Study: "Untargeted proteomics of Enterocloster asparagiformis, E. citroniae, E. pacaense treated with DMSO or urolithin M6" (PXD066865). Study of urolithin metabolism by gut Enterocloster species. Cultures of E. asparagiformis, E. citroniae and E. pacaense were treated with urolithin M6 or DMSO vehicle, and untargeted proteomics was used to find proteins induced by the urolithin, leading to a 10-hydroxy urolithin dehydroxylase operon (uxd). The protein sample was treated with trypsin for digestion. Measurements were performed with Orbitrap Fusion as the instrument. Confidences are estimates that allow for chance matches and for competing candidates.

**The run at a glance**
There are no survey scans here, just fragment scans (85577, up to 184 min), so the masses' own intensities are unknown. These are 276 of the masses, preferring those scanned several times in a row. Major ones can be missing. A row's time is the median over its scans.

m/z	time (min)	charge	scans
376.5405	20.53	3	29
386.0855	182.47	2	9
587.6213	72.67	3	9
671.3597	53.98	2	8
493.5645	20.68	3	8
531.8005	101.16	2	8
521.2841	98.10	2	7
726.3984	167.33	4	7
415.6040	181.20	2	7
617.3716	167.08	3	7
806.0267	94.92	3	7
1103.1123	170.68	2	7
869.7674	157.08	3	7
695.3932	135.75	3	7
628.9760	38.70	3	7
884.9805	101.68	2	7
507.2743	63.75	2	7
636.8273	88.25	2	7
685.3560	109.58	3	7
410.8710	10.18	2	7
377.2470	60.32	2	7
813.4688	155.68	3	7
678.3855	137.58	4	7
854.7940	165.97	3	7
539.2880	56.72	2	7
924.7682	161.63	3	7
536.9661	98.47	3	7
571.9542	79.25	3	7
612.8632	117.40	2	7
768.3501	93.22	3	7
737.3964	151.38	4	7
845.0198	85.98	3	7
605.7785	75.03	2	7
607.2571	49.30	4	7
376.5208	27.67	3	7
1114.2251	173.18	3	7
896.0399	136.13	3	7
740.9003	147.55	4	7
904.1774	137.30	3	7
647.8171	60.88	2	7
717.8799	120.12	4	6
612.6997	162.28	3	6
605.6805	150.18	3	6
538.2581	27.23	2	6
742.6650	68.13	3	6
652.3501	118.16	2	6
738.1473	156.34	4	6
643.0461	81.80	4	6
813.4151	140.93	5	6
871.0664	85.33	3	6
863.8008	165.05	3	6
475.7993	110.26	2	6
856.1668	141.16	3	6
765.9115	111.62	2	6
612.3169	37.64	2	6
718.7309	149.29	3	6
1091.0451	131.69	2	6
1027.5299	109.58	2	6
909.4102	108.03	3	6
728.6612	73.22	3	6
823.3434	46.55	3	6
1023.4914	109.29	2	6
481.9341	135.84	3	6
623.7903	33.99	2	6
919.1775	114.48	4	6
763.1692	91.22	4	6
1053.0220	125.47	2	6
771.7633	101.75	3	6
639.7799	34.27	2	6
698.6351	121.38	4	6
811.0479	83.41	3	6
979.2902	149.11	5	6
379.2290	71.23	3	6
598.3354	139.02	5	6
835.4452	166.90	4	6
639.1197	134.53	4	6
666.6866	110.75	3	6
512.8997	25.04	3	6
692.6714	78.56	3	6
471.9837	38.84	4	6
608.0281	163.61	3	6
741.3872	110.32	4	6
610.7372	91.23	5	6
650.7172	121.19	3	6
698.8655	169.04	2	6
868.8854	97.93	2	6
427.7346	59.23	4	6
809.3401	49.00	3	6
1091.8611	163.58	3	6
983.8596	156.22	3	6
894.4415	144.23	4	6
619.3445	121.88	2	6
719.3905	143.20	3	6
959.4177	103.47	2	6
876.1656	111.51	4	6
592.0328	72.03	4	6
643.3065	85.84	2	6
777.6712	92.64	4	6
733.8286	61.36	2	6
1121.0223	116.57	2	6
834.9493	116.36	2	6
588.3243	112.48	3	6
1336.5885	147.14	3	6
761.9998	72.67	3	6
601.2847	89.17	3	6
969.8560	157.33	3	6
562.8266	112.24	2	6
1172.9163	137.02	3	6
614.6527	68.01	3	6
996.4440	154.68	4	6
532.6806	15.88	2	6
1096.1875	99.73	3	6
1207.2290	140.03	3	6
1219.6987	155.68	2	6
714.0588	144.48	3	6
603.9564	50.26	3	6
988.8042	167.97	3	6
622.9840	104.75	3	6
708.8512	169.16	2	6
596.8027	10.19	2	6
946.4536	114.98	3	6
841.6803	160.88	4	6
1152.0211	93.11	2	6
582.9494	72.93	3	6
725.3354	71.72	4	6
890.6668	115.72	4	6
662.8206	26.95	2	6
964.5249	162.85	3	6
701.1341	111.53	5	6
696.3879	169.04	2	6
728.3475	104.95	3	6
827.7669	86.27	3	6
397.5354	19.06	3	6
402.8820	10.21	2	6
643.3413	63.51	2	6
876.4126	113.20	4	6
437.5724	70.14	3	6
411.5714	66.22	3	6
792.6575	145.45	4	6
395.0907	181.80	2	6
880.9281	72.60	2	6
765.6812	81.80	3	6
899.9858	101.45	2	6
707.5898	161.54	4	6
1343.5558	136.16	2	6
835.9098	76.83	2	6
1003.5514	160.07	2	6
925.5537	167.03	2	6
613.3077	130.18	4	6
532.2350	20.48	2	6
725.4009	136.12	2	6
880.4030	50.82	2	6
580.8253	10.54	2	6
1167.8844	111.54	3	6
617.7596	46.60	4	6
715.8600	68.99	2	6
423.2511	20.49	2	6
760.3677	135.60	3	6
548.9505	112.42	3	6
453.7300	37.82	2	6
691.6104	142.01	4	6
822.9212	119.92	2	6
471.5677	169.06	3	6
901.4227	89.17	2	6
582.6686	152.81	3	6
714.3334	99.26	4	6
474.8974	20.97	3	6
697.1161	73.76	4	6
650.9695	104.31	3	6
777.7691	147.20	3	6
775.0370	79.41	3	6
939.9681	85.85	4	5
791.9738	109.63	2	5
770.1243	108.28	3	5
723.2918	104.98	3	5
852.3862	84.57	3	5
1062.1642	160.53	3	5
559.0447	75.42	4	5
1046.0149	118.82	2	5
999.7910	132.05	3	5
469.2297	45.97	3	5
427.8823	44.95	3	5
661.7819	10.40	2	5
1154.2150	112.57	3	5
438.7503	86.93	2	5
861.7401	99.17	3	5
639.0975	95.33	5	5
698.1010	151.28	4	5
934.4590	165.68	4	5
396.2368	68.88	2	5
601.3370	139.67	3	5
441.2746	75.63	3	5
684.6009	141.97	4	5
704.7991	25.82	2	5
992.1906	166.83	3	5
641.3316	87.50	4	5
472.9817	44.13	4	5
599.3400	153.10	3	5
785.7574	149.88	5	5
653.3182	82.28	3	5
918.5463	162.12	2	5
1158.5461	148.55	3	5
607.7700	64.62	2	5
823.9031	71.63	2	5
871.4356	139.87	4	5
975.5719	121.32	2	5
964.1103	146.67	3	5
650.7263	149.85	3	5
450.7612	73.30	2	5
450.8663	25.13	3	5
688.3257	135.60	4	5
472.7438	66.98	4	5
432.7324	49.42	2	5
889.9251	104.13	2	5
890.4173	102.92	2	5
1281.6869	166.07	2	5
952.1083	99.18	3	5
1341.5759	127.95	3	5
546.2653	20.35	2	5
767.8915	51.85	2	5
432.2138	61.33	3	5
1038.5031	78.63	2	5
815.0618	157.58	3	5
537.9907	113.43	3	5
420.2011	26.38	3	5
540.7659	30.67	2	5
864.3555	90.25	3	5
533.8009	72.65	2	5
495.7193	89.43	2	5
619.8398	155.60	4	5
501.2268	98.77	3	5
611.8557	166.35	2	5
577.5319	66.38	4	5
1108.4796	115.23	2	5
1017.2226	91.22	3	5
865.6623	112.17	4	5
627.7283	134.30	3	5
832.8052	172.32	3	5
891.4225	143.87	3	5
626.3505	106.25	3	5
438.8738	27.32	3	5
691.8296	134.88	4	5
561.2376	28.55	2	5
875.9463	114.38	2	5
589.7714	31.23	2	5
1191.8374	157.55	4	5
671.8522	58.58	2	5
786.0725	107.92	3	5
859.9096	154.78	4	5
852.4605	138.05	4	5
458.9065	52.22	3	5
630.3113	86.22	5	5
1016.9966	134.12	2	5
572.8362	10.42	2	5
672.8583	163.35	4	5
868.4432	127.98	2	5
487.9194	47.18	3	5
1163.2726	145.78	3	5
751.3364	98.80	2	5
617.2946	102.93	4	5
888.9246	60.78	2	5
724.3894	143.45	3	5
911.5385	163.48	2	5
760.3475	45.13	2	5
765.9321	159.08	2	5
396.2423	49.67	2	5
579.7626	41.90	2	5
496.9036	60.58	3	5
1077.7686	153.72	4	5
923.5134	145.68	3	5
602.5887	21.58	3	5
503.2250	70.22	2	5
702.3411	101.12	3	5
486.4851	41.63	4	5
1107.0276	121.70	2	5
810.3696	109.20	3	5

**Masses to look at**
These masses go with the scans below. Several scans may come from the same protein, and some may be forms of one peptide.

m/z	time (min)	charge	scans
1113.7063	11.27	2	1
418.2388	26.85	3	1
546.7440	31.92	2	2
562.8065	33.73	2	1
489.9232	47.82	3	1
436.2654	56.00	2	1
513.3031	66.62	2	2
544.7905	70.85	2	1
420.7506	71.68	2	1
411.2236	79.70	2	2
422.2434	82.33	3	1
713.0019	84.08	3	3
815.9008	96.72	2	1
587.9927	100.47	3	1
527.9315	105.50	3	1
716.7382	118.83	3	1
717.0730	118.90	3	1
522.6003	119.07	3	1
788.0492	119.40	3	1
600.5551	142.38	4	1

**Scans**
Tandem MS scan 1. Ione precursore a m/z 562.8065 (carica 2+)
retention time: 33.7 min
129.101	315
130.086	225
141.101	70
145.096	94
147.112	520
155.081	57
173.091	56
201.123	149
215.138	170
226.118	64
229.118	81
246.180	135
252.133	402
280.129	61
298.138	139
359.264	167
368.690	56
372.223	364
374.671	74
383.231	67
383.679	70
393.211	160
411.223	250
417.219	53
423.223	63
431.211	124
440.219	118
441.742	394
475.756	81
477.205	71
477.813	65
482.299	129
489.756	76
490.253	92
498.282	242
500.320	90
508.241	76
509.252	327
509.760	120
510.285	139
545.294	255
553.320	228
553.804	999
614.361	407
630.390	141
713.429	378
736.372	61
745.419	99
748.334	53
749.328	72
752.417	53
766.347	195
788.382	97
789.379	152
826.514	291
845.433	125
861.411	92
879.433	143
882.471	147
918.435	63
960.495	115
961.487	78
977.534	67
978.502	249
Fragment matches: y1+ +K at 147.112, y2+ +V at 246.180, y3+ +L at 359.264, y5+ +RD at 630.390, y6+ +D at 745.419, y7+ +H at 882.471, y7++ at 441.742, y8++ +I at 498.282, b6+ at 766.347, b6++ at 383.679, b7+ +L at 879.433, b7++ at 440.219, b8+ +V at 978.502, b8++ at 489.756, y1-H2O+ at 129.101, y1-NH3+ at 130.086, y8-H2O+ at 977.534, b4-H2O+ at 477.205, b6-H2O+ at 748.334, b6-NH3+ at 749.328, b6-H2O++ at 374.671, b7-H2O+ at 861.411, b7-H2O++ at 431.211, b8-H2O+ at 960.495, b8-NH3+ at 961.487, a2+ at 215.138, precursor-H2O++ at 553.804, int DL-CO at 201.123, int DL at 229.118, b8++ iso1 at 490.253
Putative peptide: EIHDRDLVK [0.99]

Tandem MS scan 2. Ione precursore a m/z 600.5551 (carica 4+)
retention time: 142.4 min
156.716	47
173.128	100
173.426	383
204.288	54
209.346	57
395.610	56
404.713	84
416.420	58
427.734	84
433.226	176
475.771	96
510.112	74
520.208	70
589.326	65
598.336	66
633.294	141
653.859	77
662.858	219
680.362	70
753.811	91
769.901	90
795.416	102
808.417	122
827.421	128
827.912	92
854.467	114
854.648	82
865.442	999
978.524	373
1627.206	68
Fragment matches: y7+ at 854.467, y7++ at 427.734, y10++ +EIV at 598.336, y11++ +E at 662.858, y13++ +DV at 769.901, y14++ +D at 827.421, b5+ at 520.208, b6+ +L at 633.294, y10-H2O++ at 589.326, y11-H2O++ at 653.859, y14-CH4SO++ at 795.416
Putative peptide: M[Oxidation]IDSGLLDDVEEIVGM[Oxidation]HLRPK [0.90]

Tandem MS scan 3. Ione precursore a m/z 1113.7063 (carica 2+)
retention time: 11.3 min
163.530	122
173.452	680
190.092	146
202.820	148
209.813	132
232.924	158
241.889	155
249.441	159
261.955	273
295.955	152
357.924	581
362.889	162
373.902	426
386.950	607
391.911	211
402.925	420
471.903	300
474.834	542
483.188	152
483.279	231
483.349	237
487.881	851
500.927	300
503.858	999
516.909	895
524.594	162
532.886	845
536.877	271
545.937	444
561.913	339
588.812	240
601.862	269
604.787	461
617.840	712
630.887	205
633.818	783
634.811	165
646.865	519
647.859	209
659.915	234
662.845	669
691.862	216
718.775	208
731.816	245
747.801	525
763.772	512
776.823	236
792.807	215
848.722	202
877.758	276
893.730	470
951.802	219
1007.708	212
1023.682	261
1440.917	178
Fragment matches: no assignments
Putative peptide: not identified

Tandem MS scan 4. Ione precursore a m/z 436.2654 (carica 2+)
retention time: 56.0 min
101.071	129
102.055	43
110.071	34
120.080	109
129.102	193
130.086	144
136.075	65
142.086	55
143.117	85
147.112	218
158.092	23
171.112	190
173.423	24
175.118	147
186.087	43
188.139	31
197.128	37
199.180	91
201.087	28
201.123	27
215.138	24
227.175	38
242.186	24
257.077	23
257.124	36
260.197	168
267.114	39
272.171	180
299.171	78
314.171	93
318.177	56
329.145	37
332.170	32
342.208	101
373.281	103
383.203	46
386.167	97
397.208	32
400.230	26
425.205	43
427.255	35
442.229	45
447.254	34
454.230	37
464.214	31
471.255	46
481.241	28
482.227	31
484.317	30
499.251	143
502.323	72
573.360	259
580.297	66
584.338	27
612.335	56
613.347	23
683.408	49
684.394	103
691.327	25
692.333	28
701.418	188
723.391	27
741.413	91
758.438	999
Fragment matches: y1+ +K at 147.112, y2+ +I at 260.197, y3+ +I at 373.281, y4+ +E at 502.323, y5+ +A at 573.360, y6+ +Q at 701.418, y7+ +G at 758.438, b2+ +IG at 171.112, b3+ +Q at 299.171, b5+ +AE at 499.251, b6+ +I at 612.335, y1-H2O+ at 129.102, y1-NH3+ at 130.086, y2-H2O+ at 242.186, y4-H2O+ at 484.317, y6-H2O+ at 683.408, y6-NH3+ at 684.394, y6-H2O++ at 342.208, y7-NH3+ at 741.413, b5-H2O+ at 481.241, b5-NH3+ at 482.227, a2+ at 143.117, a5+ at 471.255, a6+ at 584.338, precursor-H2O++ at 427.255, int GQ-CO at 158.092, int GQ at 186.087, int II-CO at 199.180, int AE at 201.087, int II at 227.175, int GQA at 257.124, int AEI at 314.171, int QAE at 329.145, int GQAE at 386.167, int QAEI at 442.229, imm Q at 101.071, imm E at 102.055
Putative peptide: IGQAEIIK [0.99]

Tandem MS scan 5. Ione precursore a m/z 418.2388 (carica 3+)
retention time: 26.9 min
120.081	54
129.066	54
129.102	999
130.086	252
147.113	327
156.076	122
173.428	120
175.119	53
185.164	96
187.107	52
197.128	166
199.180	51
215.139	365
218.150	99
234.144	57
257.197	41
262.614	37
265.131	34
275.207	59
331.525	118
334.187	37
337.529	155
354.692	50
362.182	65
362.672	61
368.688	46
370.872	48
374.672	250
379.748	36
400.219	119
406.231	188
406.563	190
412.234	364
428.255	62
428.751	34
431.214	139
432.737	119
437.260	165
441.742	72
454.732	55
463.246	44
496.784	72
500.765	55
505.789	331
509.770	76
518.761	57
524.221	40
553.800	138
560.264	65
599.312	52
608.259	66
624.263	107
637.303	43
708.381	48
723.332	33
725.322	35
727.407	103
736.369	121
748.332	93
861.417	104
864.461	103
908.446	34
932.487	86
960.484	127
Against scan 1, the neutral mass is about 128.10 Da heavier. Recurring here: that scan's y1+. Shifted by that mass, divided by the ion's charge: that scan's b8++ to 553.800 (b9++ here), y7++ to 505.789 (y8++ here).
Fragment matches: y1+ +K at 147.113, y2+ +K at 275.207, y6++ at 379.748, y7++ +D at 437.260, y8++ +H at 505.789, y8+++ at 337.529, b9++ at 553.800, y1-H2O+ at 129.102, y1-NH3+ at 130.086, y2-H2O+ at 257.197, y7-H2O++ at 428.255, y7-NH3++ at 428.751, y8-H2O++ at 496.784, b3-H2O+ at 362.182, b6-H2O+ at 748.332, b6-H2O++ at 374.672, b7-H2O+ at 861.417, b7-H2O++ at 431.214, b8-H2O+ at 960.484, a2+ at 215.139, precursor-H2O+++ at 412.234, int HDRD at 524.221
Putative peptide: EIHDRDLVKK [0.99]

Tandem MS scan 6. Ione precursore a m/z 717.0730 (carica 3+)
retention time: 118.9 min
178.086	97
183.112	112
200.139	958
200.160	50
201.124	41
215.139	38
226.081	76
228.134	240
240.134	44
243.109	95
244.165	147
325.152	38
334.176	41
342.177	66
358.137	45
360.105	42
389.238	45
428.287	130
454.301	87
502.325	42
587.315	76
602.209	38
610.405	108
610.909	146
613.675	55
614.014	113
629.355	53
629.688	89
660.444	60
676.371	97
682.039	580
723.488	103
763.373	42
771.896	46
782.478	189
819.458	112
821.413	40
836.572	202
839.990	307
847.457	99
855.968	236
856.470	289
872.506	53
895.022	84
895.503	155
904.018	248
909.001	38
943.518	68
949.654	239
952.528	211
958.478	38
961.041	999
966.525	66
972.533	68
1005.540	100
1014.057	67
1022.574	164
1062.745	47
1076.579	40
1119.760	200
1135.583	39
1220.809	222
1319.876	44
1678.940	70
Fragment matches: y2+ +PK at 244.165, y4+ +PL at 454.301, y5+ +R at 610.405, y6+ +L at 723.488, y7+ +L at 836.572, y8+ +L at 949.654, y9+ +I at 1062.745, y10+ +G at 1119.760, y11+ +T at 1220.809, y11++ at 610.909, y12+ +V at 1319.876, y12++ at 660.444, y14++ +ED at 782.478, y15++ +D at 839.990, y16++ +Q at 904.018, y17++ +N at 961.041, b2+ +NI at 228.134, b3+ +N at 342.177, y16-H2O++ at 895.022, y16-NH3++ at 895.503, y17-NH3++ at 952.528, b3-NH3+ at 325.152, a2+ at 200.139, int VT-H2O at 183.112, int VT at 201.124, int NQ at 243.109, int NQD at 358.137, int DED at 360.105
Putative peptide: NINQDEDVTGILLLRPLPK with an M+1 precursor [0.99]

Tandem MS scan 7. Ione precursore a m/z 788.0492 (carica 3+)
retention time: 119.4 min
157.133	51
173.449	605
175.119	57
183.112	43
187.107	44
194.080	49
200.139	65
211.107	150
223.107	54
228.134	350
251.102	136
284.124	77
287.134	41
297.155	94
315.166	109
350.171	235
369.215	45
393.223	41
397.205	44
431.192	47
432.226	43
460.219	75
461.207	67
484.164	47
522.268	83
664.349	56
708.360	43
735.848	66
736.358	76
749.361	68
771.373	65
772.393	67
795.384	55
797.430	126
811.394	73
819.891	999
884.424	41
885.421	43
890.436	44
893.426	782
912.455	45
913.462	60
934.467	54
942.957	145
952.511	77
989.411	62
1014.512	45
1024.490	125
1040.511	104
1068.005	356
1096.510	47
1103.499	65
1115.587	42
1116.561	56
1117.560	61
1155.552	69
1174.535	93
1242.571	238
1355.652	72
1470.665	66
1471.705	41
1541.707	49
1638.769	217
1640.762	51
Fragment matches: y1+ +R at 175.119, y3+ +AF at 393.223, y4+ +E at 522.268, y6+ +FK at 797.430, y7+ +D at 912.455, y8+ +Q at 1040.511, y9+ +D at 1155.552, y10+ +S at 1242.571, y11+ +I at 1355.652, y12+ +D at 1470.665, y12++ at 735.848, y13+ +A at 1541.707, y13++ at 771.373, y14+ +P at 1638.769, y14++ at 819.891, y15++ +F at 893.426, y16++ +V at 942.957, y17++ +Y at 1024.490, y18++ +S at 1068.005, b2+ +VQ at 228.134, b3+ +S at 315.166, y15-H2O++ at 884.424, b2-NH3+ at 211.107, b3-H2O+ at 297.155, b4-H2O+ at 460.219, b4-NH3+ at 461.207, a2+ at 200.139, int SY-CO at 223.107, int SY at 251.102, int PAD at 284.124, int SYV at 350.171, int PADI at 397.205, int FPAD at 431.192
Putative peptide: VQSYVFPADISDQDFKEAFR [0.99]

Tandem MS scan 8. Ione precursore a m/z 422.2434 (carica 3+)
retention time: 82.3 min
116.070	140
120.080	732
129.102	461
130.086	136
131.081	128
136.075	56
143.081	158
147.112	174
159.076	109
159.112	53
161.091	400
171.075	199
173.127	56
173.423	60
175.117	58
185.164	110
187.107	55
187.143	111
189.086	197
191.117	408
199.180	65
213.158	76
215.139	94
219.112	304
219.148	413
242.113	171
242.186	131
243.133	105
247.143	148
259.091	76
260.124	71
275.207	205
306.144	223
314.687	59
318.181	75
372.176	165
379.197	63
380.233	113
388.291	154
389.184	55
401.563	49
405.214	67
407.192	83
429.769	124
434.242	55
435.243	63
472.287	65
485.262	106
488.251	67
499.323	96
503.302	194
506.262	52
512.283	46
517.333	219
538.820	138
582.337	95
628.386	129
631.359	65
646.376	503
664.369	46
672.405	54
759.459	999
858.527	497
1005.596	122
Fragment matches: y1+ +K at 147.112, y2+ +K at 275.207, y3+ +L at 388.291, y4+ +E at 517.333, y5+ +E at 646.376, y6+ +L at 759.459, y6++ at 380.233, y7+ +V at 858.527, y7++ at 429.769, y8+ +F at 1005.596, y8++ at 503.302, y9++ +A at 538.820, y10++ +S at 582.337, b2+ +TS at 189.086, b3+ +A at 260.124, b4+ +F at 407.192, b5+ +V at 506.262, y1-H2O+ at 129.102, y1-NH3+ at 130.086, y4-H2O+ at 499.323, y5-H2O++ at 314.687, b2-H2O+ at 171.075, b3-H2O+ at 242.113, b4-H2O+ at 389.184, b5-H2O+ at 488.251, a2+ at 161.091, a4+ at 379.197, int SA-CO at 131.081, int SA at 159.076, int VL-CO at 185.164, int AF-CO at 191.117, int VL at 213.158, int LE-CO at 215.139, int AF at 219.112, int FV-CO at 219.148, int LK at 242.186, int LE at 243.133, int FV at 247.143, int EE at 259.091, int SAF at 306.144, int AFV at 318.181, int LEE at 372.176, int SAFV at 405.214, int LEEL at 485.262, imm F at 120.080
Putative peptide: TSAFVLEELKK [0.99]

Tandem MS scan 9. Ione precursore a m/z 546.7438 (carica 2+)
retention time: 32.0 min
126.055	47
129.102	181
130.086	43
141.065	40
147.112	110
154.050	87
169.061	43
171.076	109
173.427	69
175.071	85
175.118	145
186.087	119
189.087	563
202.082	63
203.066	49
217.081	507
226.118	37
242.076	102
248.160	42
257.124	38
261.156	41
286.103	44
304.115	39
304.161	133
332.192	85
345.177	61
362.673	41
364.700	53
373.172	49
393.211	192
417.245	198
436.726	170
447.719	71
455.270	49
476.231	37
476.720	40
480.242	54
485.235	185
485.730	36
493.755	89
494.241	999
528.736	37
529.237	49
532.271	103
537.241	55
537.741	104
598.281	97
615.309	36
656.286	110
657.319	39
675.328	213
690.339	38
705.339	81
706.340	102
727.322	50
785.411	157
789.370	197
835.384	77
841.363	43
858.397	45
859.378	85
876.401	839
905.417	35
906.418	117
Fragment matches: y1+ +R at 175.118, y2+ +E at 304.161, y3+ +I at 417.245, y5+ +EE at 675.328, y6+ +N at 789.370, y7+ +S at 876.401, b2+ +SE at 217.081, b3+ +S at 304.115, y5-H2O+ at 657.319, y7-H2O+ at 858.397, y7-NH3+ at 859.378, b3-H2O+ at 286.103, a2+ at 189.087, precursor-H2O++ at 537.741, int SN at 202.082
Putative peptide: SESNEEIER [0.99]

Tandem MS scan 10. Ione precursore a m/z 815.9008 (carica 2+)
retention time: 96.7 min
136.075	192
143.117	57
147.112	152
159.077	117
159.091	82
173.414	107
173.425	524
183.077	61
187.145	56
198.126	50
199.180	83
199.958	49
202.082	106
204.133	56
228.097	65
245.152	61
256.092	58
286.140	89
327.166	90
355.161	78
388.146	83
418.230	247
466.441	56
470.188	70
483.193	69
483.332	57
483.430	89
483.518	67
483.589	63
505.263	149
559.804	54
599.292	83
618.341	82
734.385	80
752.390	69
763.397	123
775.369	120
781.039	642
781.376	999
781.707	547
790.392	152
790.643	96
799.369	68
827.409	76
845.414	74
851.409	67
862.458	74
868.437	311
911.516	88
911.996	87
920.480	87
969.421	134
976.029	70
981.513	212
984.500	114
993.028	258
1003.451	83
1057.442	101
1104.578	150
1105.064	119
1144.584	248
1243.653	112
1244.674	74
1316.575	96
Fragment matches: y1+ +K at 147.112, y4+ +PSS at 418.230, y5+ +S at 505.263, y6+ +I at 618.341, y8+ +SY at 868.437, y9+ +L at 981.513, y10+ +Y at 1144.584, y11+ +V at 1243.653, b2+ +SN at 202.082, b4+ +GE at 388.146, y7-H2O+ at 763.397, y8-NH3+ at 851.409, b5-NH3+ at 470.188, int GEV at 286.140, imm Y at 136.075
Putative peptide: SNGEVYLSYISPSSK [0.99]

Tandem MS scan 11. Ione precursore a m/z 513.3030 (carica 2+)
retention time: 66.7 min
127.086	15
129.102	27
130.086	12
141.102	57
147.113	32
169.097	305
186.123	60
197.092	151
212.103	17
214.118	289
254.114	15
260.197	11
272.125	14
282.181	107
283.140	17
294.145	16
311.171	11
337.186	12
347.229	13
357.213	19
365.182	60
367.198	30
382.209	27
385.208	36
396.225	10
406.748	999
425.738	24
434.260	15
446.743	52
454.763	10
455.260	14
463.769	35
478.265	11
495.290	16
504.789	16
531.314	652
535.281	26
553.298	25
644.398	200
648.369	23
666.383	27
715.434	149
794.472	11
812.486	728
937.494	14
Fragment matches: y1+ +K at 147.113, y2+ +I at 260.197, y3+ +S at 347.229, y4+ +S at 434.260, y5+ +P at 531.314, y6+ +I at 644.398, y7+ +A at 715.434, y8+ +P at 812.486, y8++ at 406.748, y9++ +N at 463.769, b2+ +VN at 214.118, b3+ +P at 311.171, b4+ +A at 382.209, b5+ +I at 495.290, y1-H2O+ at 129.102, y1-NH3+ at 130.086, y8-H2O+ at 794.472, y9-H2O++ at 454.763, y9-NH3++ at 455.260, b2-NH3+ at 197.092, b3-NH3+ at 294.145, b4-NH3+ at 365.182, b5-NH3+ at 478.265, a2+ at 186.123, precursor-NH3++ at 504.789, int PA-CO at 141.102, int PA at 169.097, int NP at 212.103, int PSS-H2O at 254.114, int PSS at 272.125, int PAI at 282.181, int NPA at 283.140, int IPSS at 385.208, int NPAI at 396.225, int PAIPSS at 553.298
Putative peptide: VNPAIPSSIK [0.99]

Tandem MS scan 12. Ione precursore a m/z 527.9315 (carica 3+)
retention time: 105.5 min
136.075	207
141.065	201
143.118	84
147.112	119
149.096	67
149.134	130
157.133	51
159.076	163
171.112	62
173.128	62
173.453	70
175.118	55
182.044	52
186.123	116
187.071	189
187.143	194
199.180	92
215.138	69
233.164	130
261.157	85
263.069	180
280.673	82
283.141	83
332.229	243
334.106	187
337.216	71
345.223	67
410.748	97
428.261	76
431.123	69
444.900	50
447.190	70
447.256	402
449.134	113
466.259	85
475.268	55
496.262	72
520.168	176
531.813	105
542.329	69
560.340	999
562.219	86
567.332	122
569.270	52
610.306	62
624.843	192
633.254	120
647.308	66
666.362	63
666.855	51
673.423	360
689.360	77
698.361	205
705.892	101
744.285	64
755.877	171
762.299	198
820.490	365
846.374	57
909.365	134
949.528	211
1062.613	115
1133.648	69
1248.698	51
Fragment matches: y1+ +K at 147.112, y3+ +GK at 332.229, y4+ +D at 447.256, y5+ +I at 560.340, y5++ at 280.673, y6+ +I at 673.423, y6++ at 337.216, y7+ +F at 820.490, y7++ at 410.748, y8+ +E at 949.528, y8++ at 475.268, y9+ +L at 1062.613, y9++ at 531.813, y10+ +A at 1133.648, y10++ at 567.332, y11++ +D at 624.843, y12++ +M[Oxidation] at 698.361, y13++ +D at 755.877, b2+ +AD at 187.071, b3+ +M[Oxidation] at 334.106, b4+ +D at 449.134, b5+ +A at 520.168, b6+ +L at 633.254, b7+ +E at 762.299, b8+ +F at 909.365, y5-H2O+ at 542.329, y8-H2O++ at 466.259, y12-CH4SO++ at 666.362, y12-H2O++ at 689.360, b4-H2O+ at 431.123, b7-H2O+ at 744.285, a2+ at 159.076, int GK at 186.123, int FI-CO at 233.164, int FI at 261.157, int DM[Oxidation] at 263.069, int M[Oxidation]DAL at 447.190
Putative peptide: ADM[Oxidation]DALEFIIDGKK [0.99]

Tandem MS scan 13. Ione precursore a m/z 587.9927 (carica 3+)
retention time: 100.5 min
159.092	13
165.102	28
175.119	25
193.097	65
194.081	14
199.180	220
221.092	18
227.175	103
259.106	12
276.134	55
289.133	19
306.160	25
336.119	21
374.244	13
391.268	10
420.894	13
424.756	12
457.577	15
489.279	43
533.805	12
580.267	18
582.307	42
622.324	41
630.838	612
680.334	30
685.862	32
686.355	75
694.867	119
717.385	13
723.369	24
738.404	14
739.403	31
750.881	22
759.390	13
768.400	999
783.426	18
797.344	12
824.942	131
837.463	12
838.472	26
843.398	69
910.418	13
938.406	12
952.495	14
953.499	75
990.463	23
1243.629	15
Fragment matches: y1+ +R at 175.119, y7++ at 424.756, y8++ +E at 489.279, y10++ +GE at 582.307, y11++ +P at 630.838, y12++ +Q at 694.867, y13++ +F at 768.400, y14++ +I at 824.942, b2+ +II at 227.175, b3+ +F at 374.244, y11-NH3++ at 622.324, y12-H2O++ at 685.862, y12-NH3++ at 686.355, y13-H2O++ at 759.390, a2+ at 199.180, int YG-CO at 193.097, int YG at 221.092, int FQ at 276.134
Putative peptide: IIFQPGEERLYGALR [0.99]

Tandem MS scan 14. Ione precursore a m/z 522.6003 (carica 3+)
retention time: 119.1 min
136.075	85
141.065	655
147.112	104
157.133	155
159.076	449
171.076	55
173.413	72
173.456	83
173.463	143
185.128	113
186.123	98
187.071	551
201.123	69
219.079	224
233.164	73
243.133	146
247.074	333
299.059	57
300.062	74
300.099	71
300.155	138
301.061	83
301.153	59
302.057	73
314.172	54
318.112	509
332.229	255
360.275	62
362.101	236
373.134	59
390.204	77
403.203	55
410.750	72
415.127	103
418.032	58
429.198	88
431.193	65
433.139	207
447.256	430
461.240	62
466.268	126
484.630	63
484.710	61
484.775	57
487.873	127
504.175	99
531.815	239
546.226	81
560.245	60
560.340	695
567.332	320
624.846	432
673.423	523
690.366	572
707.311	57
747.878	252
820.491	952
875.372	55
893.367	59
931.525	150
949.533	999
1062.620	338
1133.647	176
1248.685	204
Against scan 12, this peptide measures about 15.99 Da lighter. Recurring here: scan 12's y7+, y7++, y8+, y9+, y9++, y10+, y10++ and y11++. Moved by the same mass, divided by the ion's charge: that scan's b3+ to 318.112, b4+ to 433.139, b5+ to 504.175, b8+ to 893.367, y12++ to 690.366.
Fragment matches: y1+ +K at 147.112, y3+ +GK at 332.229, y4+ +D at 447.256, y5+ +I at 560.340, y6+ +I at 673.423, y7+ +F at 820.491, y7++ at 410.750, y8+ +E at 949.533, y9+ +L at 1062.620, y9++ at 531.815, y10+ +A at 1133.647, y10++ at 567.332, y11+ +D at 1248.685, y11++ at 624.846, y12++ +M at 690.366, y13++ +D at 747.878, b2+ +AD at 187.071, b3+ +M at 318.112, b4+ +D at 433.139, b5+ +A at 504.175, b8+ +LEF at 893.367, y8-H2O+ at 931.525, y8-H2O++ at 466.268, b3-H2O+ at 300.099, b4-H2O+ at 415.127, a2+ at 159.076, int AL-CO at 157.133, int AL at 185.128, int GK at 186.123, int DM-CO at 219.079, int LE at 243.133, int DM at 247.074, int DAL at 300.155, int DGK at 301.153, int ALE at 314.172, int DMD at 362.101, int LEF at 390.204, int DALE at 429.198, int MDAL at 431.193, int ALEF at 461.240
Putative peptide: ADMDALEFIIDGKK [0.99]

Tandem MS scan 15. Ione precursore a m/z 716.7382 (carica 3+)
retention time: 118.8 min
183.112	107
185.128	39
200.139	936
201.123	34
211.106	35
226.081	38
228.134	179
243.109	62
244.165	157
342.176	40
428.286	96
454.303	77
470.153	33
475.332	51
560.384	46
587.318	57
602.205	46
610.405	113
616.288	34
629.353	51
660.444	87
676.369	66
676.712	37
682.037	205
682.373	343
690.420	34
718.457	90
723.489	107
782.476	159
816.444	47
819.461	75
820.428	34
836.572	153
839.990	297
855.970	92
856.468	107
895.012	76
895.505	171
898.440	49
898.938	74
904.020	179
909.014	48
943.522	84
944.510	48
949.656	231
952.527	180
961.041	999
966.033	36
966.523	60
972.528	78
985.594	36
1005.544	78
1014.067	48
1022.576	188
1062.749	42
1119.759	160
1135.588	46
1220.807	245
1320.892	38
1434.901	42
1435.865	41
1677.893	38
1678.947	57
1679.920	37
Fragment matches: y2+ +PK at 244.165, y4+ +PL at 454.303, y5+ +R at 610.405, y6+ +L at 723.489, y7+ +L at 836.572, y8+ +L at 949.656, y8++ at 475.332, y9+ +I at 1062.749, y10+ +G at 1119.759, y10++ at 560.384, y11+ +T at 1220.807, y12++ +V at 660.444, y13+ +D at 1434.901, y14++ +E at 782.476, y15++ +D at 839.990, y16++ +Q at 904.020, y17++ +N at 961.041, b2+ +NI at 228.134, b3+ +N at 342.176, y16-H2O++ at 895.012, y16-NH3++ at 895.505, y17-NH3++ at 952.527, b2-NH3+ at 211.106, b15-NH3+ at 1677.893, b17-NH3++ at 944.510, a2+ at 200.139, int VT-H2O at 183.112, int VT at 201.123, int NQ at 243.109
Putative peptide: NINQDEDVTGILLLRPLPK [0.99]

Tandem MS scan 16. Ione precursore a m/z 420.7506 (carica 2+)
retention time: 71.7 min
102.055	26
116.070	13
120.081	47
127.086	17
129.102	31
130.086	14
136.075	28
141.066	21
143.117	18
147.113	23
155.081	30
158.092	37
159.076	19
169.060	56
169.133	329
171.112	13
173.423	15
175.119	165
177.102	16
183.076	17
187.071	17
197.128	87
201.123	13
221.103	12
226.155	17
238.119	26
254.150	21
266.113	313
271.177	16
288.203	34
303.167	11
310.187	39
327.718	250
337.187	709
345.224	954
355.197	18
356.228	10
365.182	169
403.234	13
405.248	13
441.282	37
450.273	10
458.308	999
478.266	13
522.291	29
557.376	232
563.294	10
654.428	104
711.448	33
Fragment matches: y1+ +R at 175.119, y2+ +L at 288.203, y3+ +G at 345.224, y4+ +L at 458.308, y5+ +V at 557.376, y6+ +P at 654.428, y6++ at 327.718, y7+ +G at 711.448, y7++ at 356.228, b2+ +EG at 187.071, y1-NH3+ at 158.092, y2-NH3+ at 271.177, y4-NH3+ at 441.282, b2-H2O+ at 169.060, b3-H2O+ at 266.113, b4-H2O+ at 365.182, b5-H2O+ at 478.266, a1+ at 102.055, a2+ at 159.076, int GP-CO at 127.086, int LG-CO at 143.117, int GP at 155.081, int PV-CO at 169.133, int LG at 171.112, int PV at 197.128, int GPV at 254.150
Putative peptide: EGPVLGLR [0.99]

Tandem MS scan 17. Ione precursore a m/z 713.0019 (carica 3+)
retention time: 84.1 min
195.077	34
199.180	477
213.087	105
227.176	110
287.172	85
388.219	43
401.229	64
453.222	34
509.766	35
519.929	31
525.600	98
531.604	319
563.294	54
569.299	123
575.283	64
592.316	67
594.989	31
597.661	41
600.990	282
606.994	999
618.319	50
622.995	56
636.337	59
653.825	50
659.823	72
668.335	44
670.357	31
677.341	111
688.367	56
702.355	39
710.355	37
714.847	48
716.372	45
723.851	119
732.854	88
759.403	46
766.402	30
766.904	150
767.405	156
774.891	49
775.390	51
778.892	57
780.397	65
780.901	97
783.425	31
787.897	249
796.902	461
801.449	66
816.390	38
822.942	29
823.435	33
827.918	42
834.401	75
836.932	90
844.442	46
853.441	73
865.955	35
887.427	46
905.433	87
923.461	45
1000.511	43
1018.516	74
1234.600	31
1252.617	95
Fragment matches: no assignments
Putative peptide: unassigned

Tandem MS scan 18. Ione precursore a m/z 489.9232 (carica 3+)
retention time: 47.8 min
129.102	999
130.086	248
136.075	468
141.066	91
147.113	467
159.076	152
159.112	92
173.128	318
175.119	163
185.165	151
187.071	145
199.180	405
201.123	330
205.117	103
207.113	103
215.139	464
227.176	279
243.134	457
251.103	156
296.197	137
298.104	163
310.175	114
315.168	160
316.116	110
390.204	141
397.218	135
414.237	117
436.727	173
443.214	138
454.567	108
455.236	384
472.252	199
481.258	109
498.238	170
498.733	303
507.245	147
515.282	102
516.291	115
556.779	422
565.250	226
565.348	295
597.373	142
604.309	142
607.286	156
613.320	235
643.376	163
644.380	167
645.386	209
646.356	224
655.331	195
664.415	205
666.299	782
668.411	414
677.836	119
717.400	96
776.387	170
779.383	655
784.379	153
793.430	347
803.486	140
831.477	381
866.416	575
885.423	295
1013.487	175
Fragment matches: y1+ +R at 175.119, y3+ +QS at 390.204, y6+ +GHA at 655.331, y7+ +E at 784.379, y8+ +T at 885.423, y8++ at 443.214, y9+ +Q at 1013.487, y9++ at 507.245, y10++ +V at 556.779, y11++ +I at 613.320, y12++ +E at 677.836, b2+ +IE at 243.134, y9-H2O++ at 498.238, y9-NH3++ at 498.733, y11-H2O++ at 604.309, a2+ at 215.139
Putative peptide: IEIVQTEGHAQSR [0.99]
Apparently also in the isolation window: LSITSDESK, 2+, precursor 490.25. Ions: y1+ at 147.113, b2+ at 201.123, y5+ at 565.250, y6+ at 666.299, y7+ at 779.383, y8+ at 866.416

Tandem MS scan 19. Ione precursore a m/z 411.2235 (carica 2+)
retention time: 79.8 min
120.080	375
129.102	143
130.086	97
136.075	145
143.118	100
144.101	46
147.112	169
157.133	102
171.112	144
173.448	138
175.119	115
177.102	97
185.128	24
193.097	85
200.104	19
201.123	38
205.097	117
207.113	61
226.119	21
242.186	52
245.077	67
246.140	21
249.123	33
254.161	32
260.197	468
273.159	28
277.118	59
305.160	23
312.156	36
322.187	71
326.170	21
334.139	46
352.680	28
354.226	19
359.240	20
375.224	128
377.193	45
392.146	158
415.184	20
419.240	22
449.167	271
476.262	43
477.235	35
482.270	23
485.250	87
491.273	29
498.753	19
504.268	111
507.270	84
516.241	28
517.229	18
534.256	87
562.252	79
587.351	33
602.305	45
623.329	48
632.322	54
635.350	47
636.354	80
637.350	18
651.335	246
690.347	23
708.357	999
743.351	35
Fragment matches: y1+ +K at 147.112, y2+ +I at 260.197, y3+ +D at 375.224, y4+ +E at 504.268, y5+ +F at 651.335, y5++ at 326.170, y6+ +G at 708.357, b2+ +IG at 171.112, b5+ +FED at 562.252, y1-H2O+ at 129.102, y1-NH3+ at 130.086, y2-H2O+ at 242.186, y6-H2O+ at 690.347, a2+ at 143.118, a5+ at 534.256, int GF-CO at 177.102, int GF at 205.097, int ED at 245.077, int FE-CO at 249.123, int FE at 277.118, int GFE at 334.139, int FED at 392.146, int GFED at 449.167, imm F at 120.080
Putative peptide: IGFEDIK [0.98]

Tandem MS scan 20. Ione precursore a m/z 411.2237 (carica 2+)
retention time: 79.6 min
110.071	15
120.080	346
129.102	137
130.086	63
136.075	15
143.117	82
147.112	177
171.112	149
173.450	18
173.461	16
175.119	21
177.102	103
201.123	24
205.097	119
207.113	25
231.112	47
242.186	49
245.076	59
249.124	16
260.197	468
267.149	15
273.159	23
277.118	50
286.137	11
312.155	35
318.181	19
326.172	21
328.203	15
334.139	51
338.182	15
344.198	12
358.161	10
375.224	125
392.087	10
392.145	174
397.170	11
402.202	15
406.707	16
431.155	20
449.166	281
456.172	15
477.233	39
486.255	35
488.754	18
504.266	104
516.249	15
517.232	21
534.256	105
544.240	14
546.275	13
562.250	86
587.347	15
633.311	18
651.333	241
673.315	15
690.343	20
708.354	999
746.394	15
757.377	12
Same precursor as scan 19 and at about the same time. Shared peaks include scan 19's b5+, y1+, y2+, y3+, y4+, y5+, y5++ and y6+.
Fragment matches: y1+ +K at 147.112, y2+ +I at 260.197, y3+ +D at 375.224, y4+ +E at 504.266, y5+ +F at 651.333, y5++ at 326.172, y6+ +G at 708.354, b2+ +IG at 171.112, b3+ +F at 318.181, b5+ +ED at 562.250, y1-H2O+ at 129.102, y1-NH3+ at 130.086, y2-H2O+ at 242.186, y4-H2O+ at 486.255, y6-H2O+ at 690.343, b5-H2O+ at 544.240, a2+ at 143.117, a5+ at 534.256, int GF-CO at 177.102, int GF at 205.097, int ED at 245.076, int FE-CO at 249.124, int FE at 277.118, int GFE at 334.139, int EDI at 358.161, int FED at 392.145, int GFED at 449.166, imm F at 120.080
Putative peptide: IGFEDIK [0.98]

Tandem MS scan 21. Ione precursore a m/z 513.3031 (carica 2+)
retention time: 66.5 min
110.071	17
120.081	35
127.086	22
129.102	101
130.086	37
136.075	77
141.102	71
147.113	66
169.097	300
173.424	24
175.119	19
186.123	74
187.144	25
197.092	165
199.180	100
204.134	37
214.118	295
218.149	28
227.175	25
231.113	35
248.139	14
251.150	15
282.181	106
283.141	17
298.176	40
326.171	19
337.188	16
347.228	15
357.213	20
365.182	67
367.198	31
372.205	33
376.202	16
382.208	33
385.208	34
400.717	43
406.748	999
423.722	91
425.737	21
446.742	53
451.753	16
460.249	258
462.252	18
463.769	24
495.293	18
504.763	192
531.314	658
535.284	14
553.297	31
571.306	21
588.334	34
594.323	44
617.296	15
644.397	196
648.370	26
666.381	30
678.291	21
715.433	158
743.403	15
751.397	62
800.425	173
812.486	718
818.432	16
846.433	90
Same precursor as scan 11 and at about the same time. Shared peaks include that scan's y1+, y3+, y5+, y6+, y7+, y8+, y8++ and y9++.
Fragment matches: y1+ +K at 147.113, y3+ +SI at 347.228, y5+ +PS at 531.314, y6+ +I at 644.397, y7+ +A at 715.433, y8+ +P at 812.486, y8++ at 406.748, y9++ +N at 463.769, b2+ +VN at 214.118, b4+ +PA at 382.208, b5+ +I at 495.293, y1-H2O+ at 129.102, y1-NH3+ at 130.086, b2-NH3+ at 197.092, b4-NH3+ at 365.182, a2+ at 186.123, int PA-CO at 141.102, int PA at 169.097, int PAI at 282.181, int NPA at 283.141, int IPS at 298.176, int IPSS at 385.208, int PAIPSS at 553.297
Putative peptide: VNPAIPSSIK [0.99]

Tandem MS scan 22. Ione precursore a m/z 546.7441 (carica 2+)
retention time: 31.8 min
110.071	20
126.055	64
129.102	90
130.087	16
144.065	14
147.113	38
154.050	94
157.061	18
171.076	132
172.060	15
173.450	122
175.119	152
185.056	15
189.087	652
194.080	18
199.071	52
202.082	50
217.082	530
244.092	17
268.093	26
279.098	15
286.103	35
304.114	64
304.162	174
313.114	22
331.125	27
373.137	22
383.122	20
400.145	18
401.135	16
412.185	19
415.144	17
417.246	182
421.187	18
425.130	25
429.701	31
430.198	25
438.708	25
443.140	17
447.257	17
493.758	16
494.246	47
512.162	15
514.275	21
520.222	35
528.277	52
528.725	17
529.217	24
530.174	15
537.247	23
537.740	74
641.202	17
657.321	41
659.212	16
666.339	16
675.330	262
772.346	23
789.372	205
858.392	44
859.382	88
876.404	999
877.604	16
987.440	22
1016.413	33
The same precursor as scan 9 and at about the same time. Shared peaks include scan 9's b2+, b3+, y1+, y2+, y3+, y5+, y6+ and y7+.
Fragment matches: y1+ +R at 175.119, y2+ +E at 304.162, y3+ +I at 417.246, y5+ +EE at 675.330, y6+ +N at 789.372, y7+ +S at 876.404, y7++ at 438.708, b2+ +SE at 217.082, b3+ +S at 304.114, y4-H2O+ at 528.277, y5-H2O+ at 657.321, y6-NH3+ at 772.346, y7-H2O+ at 858.392, y7-NH3+ at 859.382, y7-H2O++ at 429.701, y8-H2O+ at 987.440, b2-H2O+ at 199.071, b3-H2O+ at 286.103, b4-H2O+ at 400.145, b5-NH3+ at 530.174, b6-NH3+ at 659.212, a2+ at 189.087, precursor-H2O++ at 537.740, int SN at 202.082, int NE at 244.092, int ESN-H2O at 313.114, int ESN at 331.125, int NEE at 373.137
Putative peptide: SESNEEIER [0.99]

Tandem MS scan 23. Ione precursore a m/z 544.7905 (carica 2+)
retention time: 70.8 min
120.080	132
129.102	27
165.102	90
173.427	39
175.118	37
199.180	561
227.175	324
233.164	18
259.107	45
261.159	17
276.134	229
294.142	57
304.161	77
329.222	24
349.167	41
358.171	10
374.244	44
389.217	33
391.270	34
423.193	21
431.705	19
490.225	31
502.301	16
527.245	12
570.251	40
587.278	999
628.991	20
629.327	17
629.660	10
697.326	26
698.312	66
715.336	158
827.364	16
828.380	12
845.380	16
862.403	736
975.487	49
Compared with scan 13, the neutral mass is about 673.39 Da lighter. Shared peaks include scan 13's b2+, b3+ and y1+. Shifted by that mass, divided by the ion's charge: scan 13's y11++ to 294.142 (y5++ here), y12++ to 358.171 (y6++ here), y13++ to 431.705 (y7++ here).
Fragment matches: y1+ +R at 175.118, y2+ +E at 304.161, y4+ +GE at 490.225, y5+ +P at 587.278, y5++ at 294.142, y6+ +Q at 715.336, y6++ at 358.171, y7+ +F at 862.403, y7++ at 431.705, y8+ +I at 975.487, b2+ +II at 227.175, b3+ +F at 374.244, b4+ +Q at 502.301, y5-NH3+ at 570.251, y6-H2O+ at 697.326, y6-NH3+ at 698.312, y6-H2O++ at 349.167, y7-NH3+ at 845.380, y7-NH3++ at 423.193, a2+ at 199.180, int IF-CO at 233.164, int IF at 261.159, int FQ at 276.134, int IFQ at 389.217, imm F at 120.080
Putative peptide: IIFQPGEER [0.99]

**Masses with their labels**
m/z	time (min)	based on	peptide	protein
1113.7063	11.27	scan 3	unknown	-
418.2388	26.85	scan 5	EIHDRDLVKK	Amidohydrolase (C0CUD0)
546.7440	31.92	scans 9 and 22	SESNEEIER	Amidohydrolase (C0CUD0)
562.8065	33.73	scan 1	EIHDRDLVK	Amidohydrolase (C0CUD0)
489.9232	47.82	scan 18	IEIVQTEGHAQSR	Multiple sugar transport system substrate-binding protein (A0ABV2FXU4)
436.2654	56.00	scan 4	IGQAEIIK	Multiple sugar transport system substrate-binding protein (A0ABV2FXU4)
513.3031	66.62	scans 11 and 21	VNPAIPSSIK	Amidohydrolase (C0CUD0)
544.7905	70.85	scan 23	IIFQPGEER	Amidohydrolase (C0CUD0)
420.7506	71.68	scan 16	EGPVLGLR	Amidohydrolase (C0CUD0)
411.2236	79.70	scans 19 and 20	IGFEDIK	Amidohydrolase (C0CUD0)
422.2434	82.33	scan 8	TSAFVLEELKK	Amidohydrolase (C0CUD0)
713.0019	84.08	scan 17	unknown	-
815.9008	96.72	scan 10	SNGEVYLSYISPSSK	Multiple sugar transport system substrate-binding protein (A0ABV2FXU4)
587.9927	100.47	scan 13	IIFQPGEERLYGALR	Amidohydrolase (C0CUD0)
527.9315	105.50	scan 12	ADM[Oxidation]DALEFIIDGKK	Amidohydrolase (C0CUD0)
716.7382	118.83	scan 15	NINQDEDVTGILLLRPLPK	folD
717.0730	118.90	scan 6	NINQDEDVTGILLLRPLPK with an M+1 precursor	folD
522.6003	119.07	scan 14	ADMDALEFIIDGKK	Amidohydrolase (C0CUD0)
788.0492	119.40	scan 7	VQSYVFPADISDQDFKEAFR	folD
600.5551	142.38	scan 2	M[Oxidation]IDSGLLDDVEEIVGM[Oxidation]HLRPK	Amidohydrolase (C0CUD0)

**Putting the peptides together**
- Scans 1, 2, 5, 8, 9, 11, 12, 13, 14, 16, 19, 20, 21, 22 and 23: 11 peptides of Amidohydrolase (CLOSTASPAR_00579, C0CUD0, [Clostridium] asparagiforme). These scans cover residues 31-48, 65-86, 107-116, 121-156, 212-221 and 247-255 of its 374 residues.
- Scans 4, 10 and 18: 3 peptides of Multiple sugar transport system substrate-binding protein (ABID13_002493, A0ABV2FXU4, Enterocloster citroniae). These scans cover residues 93-105, 214-228 and 467-474 of its 474 residues.
- Scans 6, 7 and 15: 2 peptides of Bifunctional protein FolD (folD, A0ABV1D081, Enterocloster hominis). These scans cover residues 60-98 of its 280 residues.